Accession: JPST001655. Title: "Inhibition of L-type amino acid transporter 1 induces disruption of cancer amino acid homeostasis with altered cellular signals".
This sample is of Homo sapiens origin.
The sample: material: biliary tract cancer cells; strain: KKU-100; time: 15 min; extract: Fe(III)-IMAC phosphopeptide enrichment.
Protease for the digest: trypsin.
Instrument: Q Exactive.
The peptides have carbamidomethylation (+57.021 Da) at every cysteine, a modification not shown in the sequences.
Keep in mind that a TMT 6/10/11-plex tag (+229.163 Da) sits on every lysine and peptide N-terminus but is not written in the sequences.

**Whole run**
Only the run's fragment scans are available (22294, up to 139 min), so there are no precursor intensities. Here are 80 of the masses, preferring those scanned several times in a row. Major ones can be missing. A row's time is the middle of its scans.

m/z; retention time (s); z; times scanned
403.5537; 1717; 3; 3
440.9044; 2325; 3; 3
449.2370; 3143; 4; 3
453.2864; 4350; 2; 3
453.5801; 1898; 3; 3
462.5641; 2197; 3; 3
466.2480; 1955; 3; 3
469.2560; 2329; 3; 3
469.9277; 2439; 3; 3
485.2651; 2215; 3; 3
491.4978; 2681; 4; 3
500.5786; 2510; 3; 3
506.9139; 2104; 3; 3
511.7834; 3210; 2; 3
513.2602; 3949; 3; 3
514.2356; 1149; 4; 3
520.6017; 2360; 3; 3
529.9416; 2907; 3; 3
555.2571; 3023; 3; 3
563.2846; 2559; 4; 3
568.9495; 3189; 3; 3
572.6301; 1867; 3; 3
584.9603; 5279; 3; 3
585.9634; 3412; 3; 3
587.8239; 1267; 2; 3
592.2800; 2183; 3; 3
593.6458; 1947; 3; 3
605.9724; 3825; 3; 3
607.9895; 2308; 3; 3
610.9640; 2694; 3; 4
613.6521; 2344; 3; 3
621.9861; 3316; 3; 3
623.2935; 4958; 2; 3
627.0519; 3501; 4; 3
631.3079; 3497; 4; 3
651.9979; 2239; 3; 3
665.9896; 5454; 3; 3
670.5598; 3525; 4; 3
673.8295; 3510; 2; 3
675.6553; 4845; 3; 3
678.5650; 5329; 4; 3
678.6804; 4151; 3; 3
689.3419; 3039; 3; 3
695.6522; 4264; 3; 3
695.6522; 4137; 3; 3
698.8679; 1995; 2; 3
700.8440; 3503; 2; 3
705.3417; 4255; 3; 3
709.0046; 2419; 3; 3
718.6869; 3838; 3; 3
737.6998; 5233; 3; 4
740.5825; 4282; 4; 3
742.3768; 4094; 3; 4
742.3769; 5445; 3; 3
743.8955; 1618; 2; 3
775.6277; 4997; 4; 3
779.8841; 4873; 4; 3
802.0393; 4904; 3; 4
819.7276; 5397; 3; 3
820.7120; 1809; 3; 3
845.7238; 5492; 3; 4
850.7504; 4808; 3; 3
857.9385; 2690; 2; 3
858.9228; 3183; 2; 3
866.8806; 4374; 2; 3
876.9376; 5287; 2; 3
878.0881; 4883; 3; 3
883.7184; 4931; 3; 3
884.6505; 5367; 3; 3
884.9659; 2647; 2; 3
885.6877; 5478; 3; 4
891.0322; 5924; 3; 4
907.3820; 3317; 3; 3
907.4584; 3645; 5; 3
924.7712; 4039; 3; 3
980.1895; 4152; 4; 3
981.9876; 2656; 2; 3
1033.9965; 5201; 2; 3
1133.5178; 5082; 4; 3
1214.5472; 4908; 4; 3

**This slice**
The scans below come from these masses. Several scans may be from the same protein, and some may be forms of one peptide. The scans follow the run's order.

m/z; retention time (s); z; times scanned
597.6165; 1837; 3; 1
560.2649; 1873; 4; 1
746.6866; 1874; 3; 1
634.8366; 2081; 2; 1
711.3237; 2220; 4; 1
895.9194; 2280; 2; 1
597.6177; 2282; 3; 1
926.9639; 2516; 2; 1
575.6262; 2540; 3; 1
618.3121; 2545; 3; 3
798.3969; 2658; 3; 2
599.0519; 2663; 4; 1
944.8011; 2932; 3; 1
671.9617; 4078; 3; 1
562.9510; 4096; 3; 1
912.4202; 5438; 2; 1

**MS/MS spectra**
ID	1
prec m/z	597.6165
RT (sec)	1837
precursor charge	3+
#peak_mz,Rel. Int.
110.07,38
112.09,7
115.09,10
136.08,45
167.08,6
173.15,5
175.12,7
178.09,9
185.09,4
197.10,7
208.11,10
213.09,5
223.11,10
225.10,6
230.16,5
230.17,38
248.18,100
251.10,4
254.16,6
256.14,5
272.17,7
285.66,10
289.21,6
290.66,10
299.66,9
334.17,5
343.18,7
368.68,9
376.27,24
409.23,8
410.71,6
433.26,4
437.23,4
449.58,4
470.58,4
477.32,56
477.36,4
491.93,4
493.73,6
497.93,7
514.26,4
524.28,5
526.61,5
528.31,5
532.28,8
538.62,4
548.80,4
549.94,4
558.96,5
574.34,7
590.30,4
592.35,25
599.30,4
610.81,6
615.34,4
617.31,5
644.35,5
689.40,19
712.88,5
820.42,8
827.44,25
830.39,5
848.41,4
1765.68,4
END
Assignment: YSHSGSSS[+79.9663]PDTK, probability 55% or YSHSGSS[+79.9663]SPDTK, probability 15% or YS[+79.9663]HSGSSSPDTK, probability 10%
Positional isomers that this scan does not fully resolve.
Source protein: Serine/arginine repetitive matrix protein 2 (SRRM2, Q9UQ35)
Interpreted peaks (first sequence): 477.32 y2, 136.08 imm(Y), 230.17 whole tag, 110.07 imm(H), 592.35 y3, 376.27 y1, 689.40 y4, 820.42 a6, 574.34 y3-H2O, 230.16 y2-H2O++, 830.39 b6-H2O, 848.41 b6

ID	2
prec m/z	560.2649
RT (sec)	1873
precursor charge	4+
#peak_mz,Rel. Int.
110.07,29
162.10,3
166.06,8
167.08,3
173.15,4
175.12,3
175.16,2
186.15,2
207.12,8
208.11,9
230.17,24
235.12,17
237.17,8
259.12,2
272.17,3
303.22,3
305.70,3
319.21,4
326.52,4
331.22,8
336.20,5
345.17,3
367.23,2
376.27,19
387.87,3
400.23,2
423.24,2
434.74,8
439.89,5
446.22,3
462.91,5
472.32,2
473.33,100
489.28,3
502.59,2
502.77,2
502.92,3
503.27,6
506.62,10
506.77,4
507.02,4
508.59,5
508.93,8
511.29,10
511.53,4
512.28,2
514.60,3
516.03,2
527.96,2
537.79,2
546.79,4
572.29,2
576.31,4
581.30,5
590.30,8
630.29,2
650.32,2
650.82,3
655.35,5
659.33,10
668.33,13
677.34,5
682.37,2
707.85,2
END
Assignment: TPSRQS[+79.9663]HSSSS[+79.9663]PHPK, probability 60% or TPSRQS[+79.9663]HSSS[+79.9663]SPHPK, probability 15% or TPSRQS[+79.9663]HSS[+79.9663]SSPHPK, probability 15%
Positional isomers that this scan does not fully resolve.
Source protein: Serine/arginine repetitive matrix protein 2 (SRRM2, Q9UQ35)
Interpreted peaks (first sequence): 473.33 y2, 110.07 imm(H), 230.17 whole tag, 376.27 y1, 235.12 PH internal, 207.12 PH-CO internal, 237.17 y2++, 434.74 b6-H3PO4++, 590.30 b9-H3PO4++, 331.22 b1, 503.27 b7-H3PO4++, 336.20 b4++, 546.79 b8-H3PO4++, 303.22 a1, 305.70 y3++, 400.23 b5++, 630.29 b9-H2O++

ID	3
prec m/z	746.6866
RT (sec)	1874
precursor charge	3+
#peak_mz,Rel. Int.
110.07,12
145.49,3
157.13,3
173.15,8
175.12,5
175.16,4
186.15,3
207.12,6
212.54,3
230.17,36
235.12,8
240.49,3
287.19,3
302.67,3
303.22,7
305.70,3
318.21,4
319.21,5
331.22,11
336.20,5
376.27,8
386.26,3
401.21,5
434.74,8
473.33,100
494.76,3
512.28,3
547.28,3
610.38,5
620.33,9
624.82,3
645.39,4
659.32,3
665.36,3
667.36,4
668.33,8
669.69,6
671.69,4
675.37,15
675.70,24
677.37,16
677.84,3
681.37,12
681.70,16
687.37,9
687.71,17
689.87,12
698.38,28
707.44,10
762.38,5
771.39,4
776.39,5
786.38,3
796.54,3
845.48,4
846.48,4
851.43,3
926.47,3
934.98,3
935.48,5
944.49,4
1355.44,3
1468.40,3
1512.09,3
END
Assignment: TPSRQS[+79.9663]HSSSS[+79.9663]PHPK, probability 20% or TPSRQSHSSS[+79.9663]S[+79.9663]PHPK, probability 15% or TPSRQSHSS[+79.9663]SS[+79.9663]PHPK, probability 10% or TPSRQS[+79.9663]HS[+79.9663]SSSPHPK, probability 10%
Positional isomers that this scan does not fully resolve.
Source protein: Serine/arginine repetitive matrix protein 2 (SRRM2, Q9UQ35), if the peptide is right
Interpreted peaks (first sequence): 473.33 y2, 230.17 whole tag, 110.07 imm(H), 331.22 b1, 707.44 y4, 434.74 b6-H3PO4++, 376.27 y1, 303.22 a1, 336.20 b4++, 610.38 y3, 305.70 y3++

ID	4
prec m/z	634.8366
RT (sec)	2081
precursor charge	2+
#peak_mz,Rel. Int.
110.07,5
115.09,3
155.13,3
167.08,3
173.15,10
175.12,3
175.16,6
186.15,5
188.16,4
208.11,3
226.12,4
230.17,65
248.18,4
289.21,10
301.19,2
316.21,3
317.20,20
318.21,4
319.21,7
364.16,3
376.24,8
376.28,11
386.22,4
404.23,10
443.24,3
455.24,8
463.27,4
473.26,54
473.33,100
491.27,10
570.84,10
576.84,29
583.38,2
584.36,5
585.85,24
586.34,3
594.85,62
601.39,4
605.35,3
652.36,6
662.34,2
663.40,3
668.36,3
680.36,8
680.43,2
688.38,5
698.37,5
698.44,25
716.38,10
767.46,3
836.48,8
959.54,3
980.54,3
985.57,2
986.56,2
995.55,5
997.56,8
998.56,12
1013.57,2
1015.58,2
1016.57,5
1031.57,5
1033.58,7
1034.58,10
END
Assignment: SSS[+79.9663]PQPK, probability 99%
Source protein: Serine/arginine repetitive matrix protein 2 (SRRM2, Q9UQ35) (or a close relative)
Interpreted peaks: 473.33 y2, 230.17 whole tag, 473.26 b3-H3PO4, 698.44 y4, 585.85 parent-H3PO4++, 317.20 b1, 376.28 y1, 289.21 a1, 404.23 b2, 376.24 a2, 584.36 y3-NH3, 698.37 b5-H3PO4, 386.22 b2-H2O, 601.39 y3, 226.12 PQ internal, 767.46 y5-H3PO4, 680.43 y4-H2O, 583.38 y3-H2O

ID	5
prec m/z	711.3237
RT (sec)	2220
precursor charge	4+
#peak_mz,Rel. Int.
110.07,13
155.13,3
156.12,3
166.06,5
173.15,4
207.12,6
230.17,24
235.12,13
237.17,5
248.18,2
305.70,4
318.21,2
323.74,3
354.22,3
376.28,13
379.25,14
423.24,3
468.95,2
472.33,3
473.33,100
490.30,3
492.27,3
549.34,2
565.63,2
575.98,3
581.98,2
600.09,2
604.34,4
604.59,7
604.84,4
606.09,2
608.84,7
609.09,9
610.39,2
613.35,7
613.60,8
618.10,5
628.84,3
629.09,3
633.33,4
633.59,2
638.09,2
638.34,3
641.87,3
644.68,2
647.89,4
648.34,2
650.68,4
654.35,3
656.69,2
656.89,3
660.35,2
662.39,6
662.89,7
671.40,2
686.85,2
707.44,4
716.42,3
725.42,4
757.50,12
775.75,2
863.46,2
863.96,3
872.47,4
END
Assignment: SKT[+79.9663]PSRQSHS[+79.9663]S[+79.9663]SS[+79.9663]PHPK, probability 20% or SKT[+79.9663]PSRQSHSS[+79.9663]S[+79.9663]S[+79.9663]PHPK, probability 20% or SKT[+79.9663]PSRQSHS[+79.9663]SS[+79.9663]S[+79.9663]PHPK, probability 20% or SKT[+79.9663]PSRQSHS[+79.9663]S[+79.9663]S[+79.9663]SPHPK, probability 5%
Positional isomers that this scan does not fully resolve.
Source protein: Serine/arginine repetitive matrix protein 2 (SRRM2, Q9UQ35), if the peptide is right
Interpreted peaks (first sequence): 473.33 y2, 230.17 whole tag, 379.25 b3-H3PO4++, 110.07 imm(H), 235.12 PH internal, 376.28 y1, 757.50 b3-H3PO4, 207.12 PH-CO internal, 237.17 y2++, 707.44 y4, 725.42 b9-H3PO4++, 305.70 y3++, 354.22 y4++, 656.89 b8-H3PO4++, 549.34 b6-H3PO4++, 610.39 y3

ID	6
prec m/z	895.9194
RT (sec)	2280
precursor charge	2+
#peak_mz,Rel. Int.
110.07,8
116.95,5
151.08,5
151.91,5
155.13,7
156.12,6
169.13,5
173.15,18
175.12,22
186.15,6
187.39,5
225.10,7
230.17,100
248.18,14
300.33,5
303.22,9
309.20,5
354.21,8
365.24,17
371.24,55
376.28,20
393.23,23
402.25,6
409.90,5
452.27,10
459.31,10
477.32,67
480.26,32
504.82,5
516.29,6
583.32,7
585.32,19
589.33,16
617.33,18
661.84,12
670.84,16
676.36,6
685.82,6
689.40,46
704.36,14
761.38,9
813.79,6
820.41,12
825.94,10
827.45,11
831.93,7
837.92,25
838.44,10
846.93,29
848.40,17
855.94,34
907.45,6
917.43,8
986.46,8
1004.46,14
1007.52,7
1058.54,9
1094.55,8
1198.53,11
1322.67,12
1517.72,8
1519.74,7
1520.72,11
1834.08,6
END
Assignment: YSHSGSSS[+79.9663]PDTK, probability 85% or YSHSGSS[+79.9663]SPDTK, probability 10%
Positional isomers that this scan does not fully resolve.
Source protein: Serine/arginine repetitive matrix protein 2 (SRRM2, Q9UQ35)
Interpreted peaks (first sequence): 230.17 whole tag, 477.32 y2, 689.40 y4, 480.26 b2, 846.93 parent-H3PO4++, 393.23 b1, 376.28 y1, 617.33 b3, 365.24 a1, 848.40 b6, 589.33 a3, 1004.46 b8-H3PO4, 704.36 b4, 820.41 a6, 459.31 y2-H2O, 452.27 a2, 761.38 b5, 917.43 b7-H2O, 110.07 imm(H), 676.36 a4

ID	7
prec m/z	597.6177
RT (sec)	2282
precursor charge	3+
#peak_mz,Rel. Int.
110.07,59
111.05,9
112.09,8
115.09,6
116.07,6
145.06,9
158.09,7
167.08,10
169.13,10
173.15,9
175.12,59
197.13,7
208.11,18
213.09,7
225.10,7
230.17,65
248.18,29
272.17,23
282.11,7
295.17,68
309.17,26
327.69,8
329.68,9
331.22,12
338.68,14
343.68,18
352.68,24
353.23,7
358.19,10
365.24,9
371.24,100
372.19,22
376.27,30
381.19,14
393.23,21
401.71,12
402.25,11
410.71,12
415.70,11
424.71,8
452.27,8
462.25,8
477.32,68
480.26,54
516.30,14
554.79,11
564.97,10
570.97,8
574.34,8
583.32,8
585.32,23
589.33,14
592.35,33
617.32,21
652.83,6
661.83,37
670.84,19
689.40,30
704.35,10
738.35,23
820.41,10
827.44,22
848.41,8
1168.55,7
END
Same neutral mass as scan 6, in a different charge state and at about the same time. The peaks in common include that scan's b1, b2, b3, b4, b6, y1, y2 and y4.
Assignment: YSHSGSSS[+79.9663]PDTK, probability 70% or YSHSGSS[+79.9663]SPDTK, probability 25%
Positional isomers that this scan does not fully resolve.
Source protein: Serine/arginine repetitive matrix protein 2 (SRRM2, Q9UQ35)
Interpreted peaks (first sequence): 477.32 y2, 230.17 whole tag, 110.07 imm(H), 480.26 b2, 592.35 y3, 689.40 y4, 376.27 y1, 309.17 b3++, 352.68 b4++, 372.19 b5-H2O++, 617.32 b3, 393.23 b1, 343.68 b4-H2O++, 381.19 b5++, 589.33 a3, 415.70 b6-H2O++, 704.35 b4, 820.41 a6, 145.06 SG internal, 365.24 a1, 574.34 y3-H2O, 452.27 a2, 462.25 b2-H2O, 424.71 b6++, 848.41 b6, 225.10 SH internal, 213.09 PD internal

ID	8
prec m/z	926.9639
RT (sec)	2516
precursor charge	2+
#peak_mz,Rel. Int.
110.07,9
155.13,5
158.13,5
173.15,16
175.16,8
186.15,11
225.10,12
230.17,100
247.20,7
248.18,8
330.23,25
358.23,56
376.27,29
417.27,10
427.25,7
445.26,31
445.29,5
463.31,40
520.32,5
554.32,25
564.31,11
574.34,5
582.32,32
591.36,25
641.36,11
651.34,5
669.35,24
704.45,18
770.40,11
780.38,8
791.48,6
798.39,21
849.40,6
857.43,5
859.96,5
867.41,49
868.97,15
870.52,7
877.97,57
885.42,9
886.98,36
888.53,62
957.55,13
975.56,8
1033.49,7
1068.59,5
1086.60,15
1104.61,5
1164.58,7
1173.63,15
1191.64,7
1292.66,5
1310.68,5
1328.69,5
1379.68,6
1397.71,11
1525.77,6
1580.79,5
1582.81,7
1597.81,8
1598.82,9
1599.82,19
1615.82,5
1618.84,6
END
Assignment: QSHSES[+79.9663]PSLQSK, probability 98%
Source protein: Serine/arginine repetitive matrix protein 2 (SRRM2, Q9UQ35)
Interpreted peaks: 230.17 whole tag, 888.53 y6, 877.97 parent-H3PO4++, 358.23 b1, 867.41 b6-H3PO4, 463.31 y2, 582.32 b3, 445.26 b2, 376.27 y1, 554.32 a3, 330.23 a1, 591.36 y3, 669.35 b4, 798.39 b5, 704.45 y4, 1086.60 y8-H3PO4, 1173.63 y9-H3PO4, 957.55 y7-H3PO4, 225.10 SH internal, 564.31 b3-H2O, 770.40 a5, 1397.71 y11-H3PO4, 641.36 a4, 417.27 a2, 110.07 imm(H), 780.38 b5-H2O, 1164.58 b9-H3PO4, 870.52 y6-H2O, 427.25 b2-H2O, 791.48 y5, 1379.68 b11-H3PO4, 445.29 y2-H2O, 1310.68 y10-H3PO4, 651.34 b4-H2O, 574.34 y3-NH3

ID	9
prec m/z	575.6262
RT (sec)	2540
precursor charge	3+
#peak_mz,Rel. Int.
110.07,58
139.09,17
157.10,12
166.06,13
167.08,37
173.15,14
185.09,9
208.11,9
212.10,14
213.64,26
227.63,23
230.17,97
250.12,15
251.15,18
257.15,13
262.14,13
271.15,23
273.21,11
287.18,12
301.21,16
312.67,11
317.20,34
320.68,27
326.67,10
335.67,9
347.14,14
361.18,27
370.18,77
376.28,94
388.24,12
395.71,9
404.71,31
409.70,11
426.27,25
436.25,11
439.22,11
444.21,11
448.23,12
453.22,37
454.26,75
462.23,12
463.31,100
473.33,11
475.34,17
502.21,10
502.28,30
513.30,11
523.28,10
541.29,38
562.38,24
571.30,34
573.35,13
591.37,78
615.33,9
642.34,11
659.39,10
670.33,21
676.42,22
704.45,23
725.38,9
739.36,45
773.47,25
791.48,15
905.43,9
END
Against scan 8, the neutral mass is about 128.06 Da lighter. Recurring here: scan 8's y1, y2, y3, y4 and y5. Shifted by that mass: that scan's b2 to 317.20 (b1 here), b3 to 454.26 (b2 here), b4 to 541.29 (b3 here), b5 to 670.33 (b4 here).
Assignment: SHSES[+79.9663]PSLQSK, probability 99%
Source protein: Serine/arginine repetitive matrix protein 2 (SRRM2, Q9UQ35)
Interpreted peaks: 463.31 y2, 230.17 whole tag, 376.28 y1, 591.37 y3, 370.18 b5-H3PO4++, 454.26 b2, 110.07 imm(H), 739.36 b5-H3PO4, 541.29 b3, 167.08 PS-H2O internal, 317.20 b1, 426.27 a2, 773.47 y5-H2O, 271.15 b3++, 227.63 b2++, 704.45 y4, 670.33 b4, 791.48 y5, 262.14 b3-H2O++, 573.35 y3-H2O, 157.10 PS-CO internal, 287.18 y3-H2O++, 462.23 b7-H3PO4++, 642.34 a4, 513.30 a3, 436.25 b2-H2O, 523.28 b3-H2O, 326.67 b4-H2O++, 502.21 b7-H2O++, 335.67 b4++, 185.09 PS internal

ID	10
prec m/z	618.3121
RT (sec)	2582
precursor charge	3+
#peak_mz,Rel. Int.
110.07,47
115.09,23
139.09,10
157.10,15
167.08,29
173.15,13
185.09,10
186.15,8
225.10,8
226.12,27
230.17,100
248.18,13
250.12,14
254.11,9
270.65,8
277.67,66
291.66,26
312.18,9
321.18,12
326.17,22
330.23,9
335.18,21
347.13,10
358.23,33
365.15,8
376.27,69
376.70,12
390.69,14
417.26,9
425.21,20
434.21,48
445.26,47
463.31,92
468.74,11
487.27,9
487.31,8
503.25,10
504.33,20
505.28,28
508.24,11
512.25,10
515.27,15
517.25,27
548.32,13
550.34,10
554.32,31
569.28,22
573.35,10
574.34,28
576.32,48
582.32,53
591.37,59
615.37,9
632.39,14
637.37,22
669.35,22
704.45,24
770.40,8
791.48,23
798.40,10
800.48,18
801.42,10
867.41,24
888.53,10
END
The same neutral mass as scan 8, at another charge. Recurring here: that scan's b4, b5, y1, y2, y3, y4, y5 and y6.
Assignment: QSHSES[+79.9663]PSLQSK, probability 98%
Source protein: Serine/arginine repetitive matrix protein 2 (SRRM2, Q9UQ35)
Interpreted peaks: 230.17 whole tag, 463.31 y2, 376.27 y1, 591.37 y3, 582.32 b3, 434.21 b6-H3PO4++, 445.26 b2, 110.07 imm(H), 358.23 b1, 554.32 a3, 167.08 PS-H2O internal, 574.34 y3-NH3, 291.66 b3++, 704.45 y4, 867.41 b6-H3PO4, 791.48 y5, 669.35 b4, 326.17 b4-H2O++, 335.18 b4++, 157.10 PS-CO internal, 390.69 b5-H2O++, 888.53 y6, 185.09 PS internal, 573.35 y3-H2O, 798.40 b5, 417.26 a2, 330.23 a1, 225.10 SH internal, 770.40 a5

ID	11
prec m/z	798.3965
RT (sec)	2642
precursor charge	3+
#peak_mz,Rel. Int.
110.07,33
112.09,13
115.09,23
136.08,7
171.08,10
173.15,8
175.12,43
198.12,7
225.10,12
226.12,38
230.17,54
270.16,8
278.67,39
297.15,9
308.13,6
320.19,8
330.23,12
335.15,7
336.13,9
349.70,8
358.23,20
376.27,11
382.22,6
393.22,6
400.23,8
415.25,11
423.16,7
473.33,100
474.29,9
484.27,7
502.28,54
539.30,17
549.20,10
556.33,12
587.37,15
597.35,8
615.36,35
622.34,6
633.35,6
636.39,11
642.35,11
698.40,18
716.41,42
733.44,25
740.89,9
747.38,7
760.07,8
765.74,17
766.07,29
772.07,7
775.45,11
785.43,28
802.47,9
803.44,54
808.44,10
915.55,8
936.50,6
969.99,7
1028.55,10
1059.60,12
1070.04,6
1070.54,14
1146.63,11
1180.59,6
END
Assignment: QGSITSPQANEQSVT[+79.9663]PQRR, probability 90% or QGSITSPQANEQS[+79.9663]VTPQRR, probability 10%
Positional isomers that this scan does not fully resolve.
Source protein: Serine/arginine repetitive matrix protein 2 (SRRM2, Q9UQ35)
Interpreted peaks (first sequence): 230.17 whole tag, 502.28 b3, 803.44 b6, 175.12 y1, 716.41 b5, 278.67 y4++, 226.12 PQ internal, 615.36 b4, 766.07 parent-H3PO4+++ isotope, 785.43 b6-H2O, 358.23 b1, 698.40 b5-H2O, 539.30 y4-NH3, 765.74 parent-H3PO4+++, 587.37 a4, 112.09 imm(R-NH3), 330.23 a1, 556.33 y4, 775.45 a6, 415.25 b2, 1028.55 b8, 297.15 PQA internal, 474.29 a3, 320.19 y5-H3PO4++, 270.16 y4-NH3++, 597.35 b4-H2O, 484.27 b3-H2O, 198.12 PQ-CO internal, 382.22 PQR internal

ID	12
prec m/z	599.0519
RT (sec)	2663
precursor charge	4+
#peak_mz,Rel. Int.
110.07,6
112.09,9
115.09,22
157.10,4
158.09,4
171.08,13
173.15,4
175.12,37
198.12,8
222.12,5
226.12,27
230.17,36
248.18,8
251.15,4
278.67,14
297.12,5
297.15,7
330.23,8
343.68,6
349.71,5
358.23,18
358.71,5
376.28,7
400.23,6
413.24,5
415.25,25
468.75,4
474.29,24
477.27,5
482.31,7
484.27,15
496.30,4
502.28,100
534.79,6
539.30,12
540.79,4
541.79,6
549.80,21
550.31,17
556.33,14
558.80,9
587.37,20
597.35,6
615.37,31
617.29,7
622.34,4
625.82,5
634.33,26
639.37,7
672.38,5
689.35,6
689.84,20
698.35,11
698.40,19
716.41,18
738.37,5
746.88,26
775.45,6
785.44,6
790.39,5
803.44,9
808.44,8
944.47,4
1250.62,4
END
The same neutral mass as scan 11, at another charge and at about the same time. Shared peaks include that scan's b2, b3, b4, b5, b6, y1, y4 and y4++.
Assignment: QGSITSPQANEQSVT[+79.9663]PQRR, probability 95%
Source protein: Serine/arginine repetitive matrix protein 2 (SRRM2, Q9UQ35)
Interpreted peaks: 502.28 b3, 175.12 y1, 230.17 whole tag, 615.37 b4, 226.12 PQ internal, 634.33 y11-H3PO4++, 746.88 y13-H3PO4++, 415.25 b2, 474.29 a3, 587.37 a4, 698.40 b5-H2O, 358.23 b1, 716.41 b5, 484.27 b3-H2O, 556.33 y4, 278.67 y4++, 539.30 y4-NH3, 698.35 y12-H3PO4++, 803.44 b6, 112.09 imm(R-NH3), 330.23 a1, 198.12 PQ-CO internal, 297.15 PQA internal, 639.37 y5-H3PO4, 541.79 y9-H3PO4++, 775.45 a6, 597.35 b4-H2O, 785.44 b6-H2O, 413.24 y7-H3PO4++, 477.27 y8-H3PO4++, 790.39 y14-H3PO4++, 158.09 y1-NH3

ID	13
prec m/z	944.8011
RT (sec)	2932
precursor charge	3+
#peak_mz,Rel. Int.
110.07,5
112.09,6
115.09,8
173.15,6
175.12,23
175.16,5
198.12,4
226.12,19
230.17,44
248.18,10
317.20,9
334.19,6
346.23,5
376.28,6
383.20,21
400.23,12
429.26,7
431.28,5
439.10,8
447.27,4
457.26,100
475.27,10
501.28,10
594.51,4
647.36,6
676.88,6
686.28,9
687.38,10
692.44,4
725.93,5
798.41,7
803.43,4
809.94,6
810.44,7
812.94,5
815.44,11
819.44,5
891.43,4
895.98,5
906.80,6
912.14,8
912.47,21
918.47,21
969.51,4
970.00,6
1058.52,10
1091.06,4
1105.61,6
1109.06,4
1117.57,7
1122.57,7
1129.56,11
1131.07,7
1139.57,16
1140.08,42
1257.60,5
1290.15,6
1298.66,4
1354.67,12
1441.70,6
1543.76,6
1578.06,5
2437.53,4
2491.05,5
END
Assignment: SGT[+79.9663]PPRQGSITSPQANEQSVTPQR, probability 85% or SGTPPRQGS[+79.9663]ITSPQANEQSVTPQR, probability 5% or SGTPPRQGSIT[+79.9663]SPQANEQSVTPQR, probability 5%
Positional isomers that this scan does not fully resolve.
Source protein: Serine/arginine repetitive matrix protein 2 (SRRM2, Q9UQ35)
Interpreted peaks (first sequence): 457.26 b3-H3PO4, 230.17 whole tag, 1140.08 y21++ isotope, 175.12 y1, 383.20 y3-NH3, 226.12 PQ internal, 1139.57 y21++, 1354.67 y12, 400.23 y3, 815.44 y7, 1129.56 y10, 501.28 y4, 1058.52 y9, 687.38 y6, 317.20 b1, 912.14 parent-H3PO4+++, 1131.07 y21-NH3++, 1117.57 b20-H3PO4++, 798.41 y7-NH3, 112.09 imm(R-NH3), 1441.70 y13, 647.36 b11-H3PO4++, 1257.60 y11, 346.23 a2, 891.43 y17-H2O++, 198.12 PQ-CO internal, 803.43 b14-H3PO4++, 1091.06 y20++

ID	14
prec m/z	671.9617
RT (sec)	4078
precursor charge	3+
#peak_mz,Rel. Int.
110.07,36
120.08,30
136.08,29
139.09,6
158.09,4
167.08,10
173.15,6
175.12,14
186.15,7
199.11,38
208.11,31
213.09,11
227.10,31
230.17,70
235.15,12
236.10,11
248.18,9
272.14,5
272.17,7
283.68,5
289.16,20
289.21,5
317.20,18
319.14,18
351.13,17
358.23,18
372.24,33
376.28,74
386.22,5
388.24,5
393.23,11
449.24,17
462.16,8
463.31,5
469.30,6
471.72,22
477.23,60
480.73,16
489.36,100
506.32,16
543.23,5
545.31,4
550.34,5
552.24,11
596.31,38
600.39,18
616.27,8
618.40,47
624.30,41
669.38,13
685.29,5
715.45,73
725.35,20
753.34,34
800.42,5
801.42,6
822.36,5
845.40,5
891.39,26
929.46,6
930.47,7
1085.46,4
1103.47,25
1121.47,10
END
Assignment: SCFES[+79.9663]S[+79.9663]PDPELK, probability 99%
Source protein: Serine/arginine repetitive matrix protein 2 (SRRM2, Q9UQ35)
Interpreted peaks: 489.36 y2, 376.28 y1, 715.45 y4, 230.17 whole tag, 477.23 b2, 618.40 y3, 624.30 b3, 199.11 PE-CO internal, 596.31 a3, 753.34 b4, 227.10 PE internal, 120.08 imm(F), 725.35 a4, 358.23 y4++, 317.20 b1, 600.39 y3-H2O, 449.24 a2, 213.09 PD internal, 822.36 b5-H3PO4, 289.21 a1

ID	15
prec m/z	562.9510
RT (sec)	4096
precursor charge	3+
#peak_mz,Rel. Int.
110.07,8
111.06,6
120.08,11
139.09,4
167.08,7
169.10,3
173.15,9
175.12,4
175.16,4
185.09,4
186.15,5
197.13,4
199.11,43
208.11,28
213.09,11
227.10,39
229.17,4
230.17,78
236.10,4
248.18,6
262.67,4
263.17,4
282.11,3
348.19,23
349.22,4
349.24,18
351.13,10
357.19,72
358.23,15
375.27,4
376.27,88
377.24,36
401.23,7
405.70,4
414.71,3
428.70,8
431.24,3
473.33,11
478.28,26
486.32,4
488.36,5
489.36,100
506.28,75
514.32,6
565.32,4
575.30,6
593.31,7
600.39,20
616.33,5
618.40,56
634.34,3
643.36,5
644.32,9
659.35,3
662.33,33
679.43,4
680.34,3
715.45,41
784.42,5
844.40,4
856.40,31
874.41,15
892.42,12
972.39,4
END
Compared with scan 14, this peptide measures about 327.03 Da lighter. Shared peaks include that scan's y1, y2, y3, y4 and y4++.
Assignment: FESS[+79.9663]PDPELK, probability 98%
Source protein: Serine/arginine repetitive matrix protein 2 (SRRM2, Q9UQ35)
Interpreted peaks: 489.36 y2, 376.27 y1, 230.17 whole tag, 506.28 b2, 618.40 y3, 199.11 PE-CO internal, 715.45 y4, 227.10 PE internal, 377.24 b1, 662.33 b4-H3PO4, 478.28 a2, 600.39 y3-H2O, 349.24 a1, 874.41 b6-H3PO4, 358.23 y4++, 213.09 PD internal, 120.08 imm(F), 593.31 b3, 575.30 b3-H2O, 565.32 a3, 972.39 b6, 185.09 PD-CO internal, 349.22 y4-H2O++

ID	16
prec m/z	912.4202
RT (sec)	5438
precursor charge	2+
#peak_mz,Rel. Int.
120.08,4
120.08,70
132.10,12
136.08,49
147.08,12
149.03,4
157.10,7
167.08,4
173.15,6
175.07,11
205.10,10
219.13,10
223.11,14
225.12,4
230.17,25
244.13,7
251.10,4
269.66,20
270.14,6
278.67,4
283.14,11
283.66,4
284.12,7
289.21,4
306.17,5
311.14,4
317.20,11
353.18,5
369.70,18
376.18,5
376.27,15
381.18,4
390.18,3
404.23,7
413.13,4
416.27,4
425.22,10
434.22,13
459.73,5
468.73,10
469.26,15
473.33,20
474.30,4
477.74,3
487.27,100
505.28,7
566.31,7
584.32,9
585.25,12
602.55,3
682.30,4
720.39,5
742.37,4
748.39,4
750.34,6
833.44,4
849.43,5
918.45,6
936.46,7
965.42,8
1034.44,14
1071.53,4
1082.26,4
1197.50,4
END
Assignment: SST[+79.9663]PPGESYFGVSSL, probability 98%
Source protein: Serine/arginine repetitive matrix protein 2 (SRRM2, Q9UQ35)
Interpreted peaks: 487.27 b3-H3PO4, 120.08 imm(F), 136.08 imm(Y), 230.17 whole tag, 1034.44 b8-H2O, 223.11 SY-CO internal, 132.10 y1, 585.25 b3, 147.08 SS-CO internal, 283.14 YF-CO internal, 317.20 b1, 175.07 SS internal, 219.13 y2, 205.10 FG internal, 584.32 b4-H3PO4, 965.42 b7, 244.13 GVS internal, 157.10 GV internal, 404.23 b2, 284.12 PGE internal, 306.17 y3, 289.21 a1, 1197.50 b9-H2O, 381.18 PPGE internal, 682.30 b4, 311.14 YF internal, 251.10 SY internal

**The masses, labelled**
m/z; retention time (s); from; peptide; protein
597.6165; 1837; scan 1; YSHSGSSS[+79.9663]PDTK (site uncertain); SRRM2
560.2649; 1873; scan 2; TPSRQS[+79.9663]HSSSS[+79.9663]PHPK (site uncertain); SRRM2
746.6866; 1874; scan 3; TPSRQS[+79.9663]HSSSS[+79.9663]PHPK (only a guess); SRRM2, if the peptide is right
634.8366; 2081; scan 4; SSS[+79.9663]PQPK; SRRM2 (or a close relative)
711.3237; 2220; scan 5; SKT[+79.9663]PSRQSHS[+79.9663]S[+79.9663]SS[+79.9663]PHPK (only a guess); SRRM2, if the peptide is right
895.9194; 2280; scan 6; YSHSGSSS[+79.9663]PDTK (site uncertain); SRRM2
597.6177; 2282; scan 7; YSHSGSSS[+79.9663]PDTK (site uncertain); SRRM2
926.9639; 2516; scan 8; QSHSES[+79.9663]PSLQSK; SRRM2
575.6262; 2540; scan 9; SHSES[+79.9663]PSLQSK; SRRM2
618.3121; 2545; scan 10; QSHSES[+79.9663]PSLQSK; SRRM2
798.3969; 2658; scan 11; QGSITSPQANEQSVT[+79.9663]PQRR (site uncertain); SRRM2
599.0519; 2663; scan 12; QGSITSPQANEQSVT[+79.9663]PQRR; SRRM2
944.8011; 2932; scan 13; SGT[+79.9663]PPRQGSITSPQANEQSVTPQR (site uncertain); SRRM2
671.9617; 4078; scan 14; SCFES[+79.9663]S[+79.9663]PDPELK; SRRM2
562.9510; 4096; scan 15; FESS[+79.9663]PDPELK; SRRM2
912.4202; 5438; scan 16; SST[+79.9663]PPGESYFGVSSL; SRRM2

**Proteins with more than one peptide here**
- Scans 1, 2, 4, 6, 7, 8, 9, 10, 11, 12, 13, 14, 15 and 16: 10 peptides of Serine/arginine repetitive matrix protein 2 (SRRM2, Q9UQ35). These scans cover residues 829-843, 846-882, 912-918, 967-978, 1041-1055 and 1078-1089 of its 2752 residues. 1 of the peptides could also come from a close relative. Scans 3 and 5 may belong here too.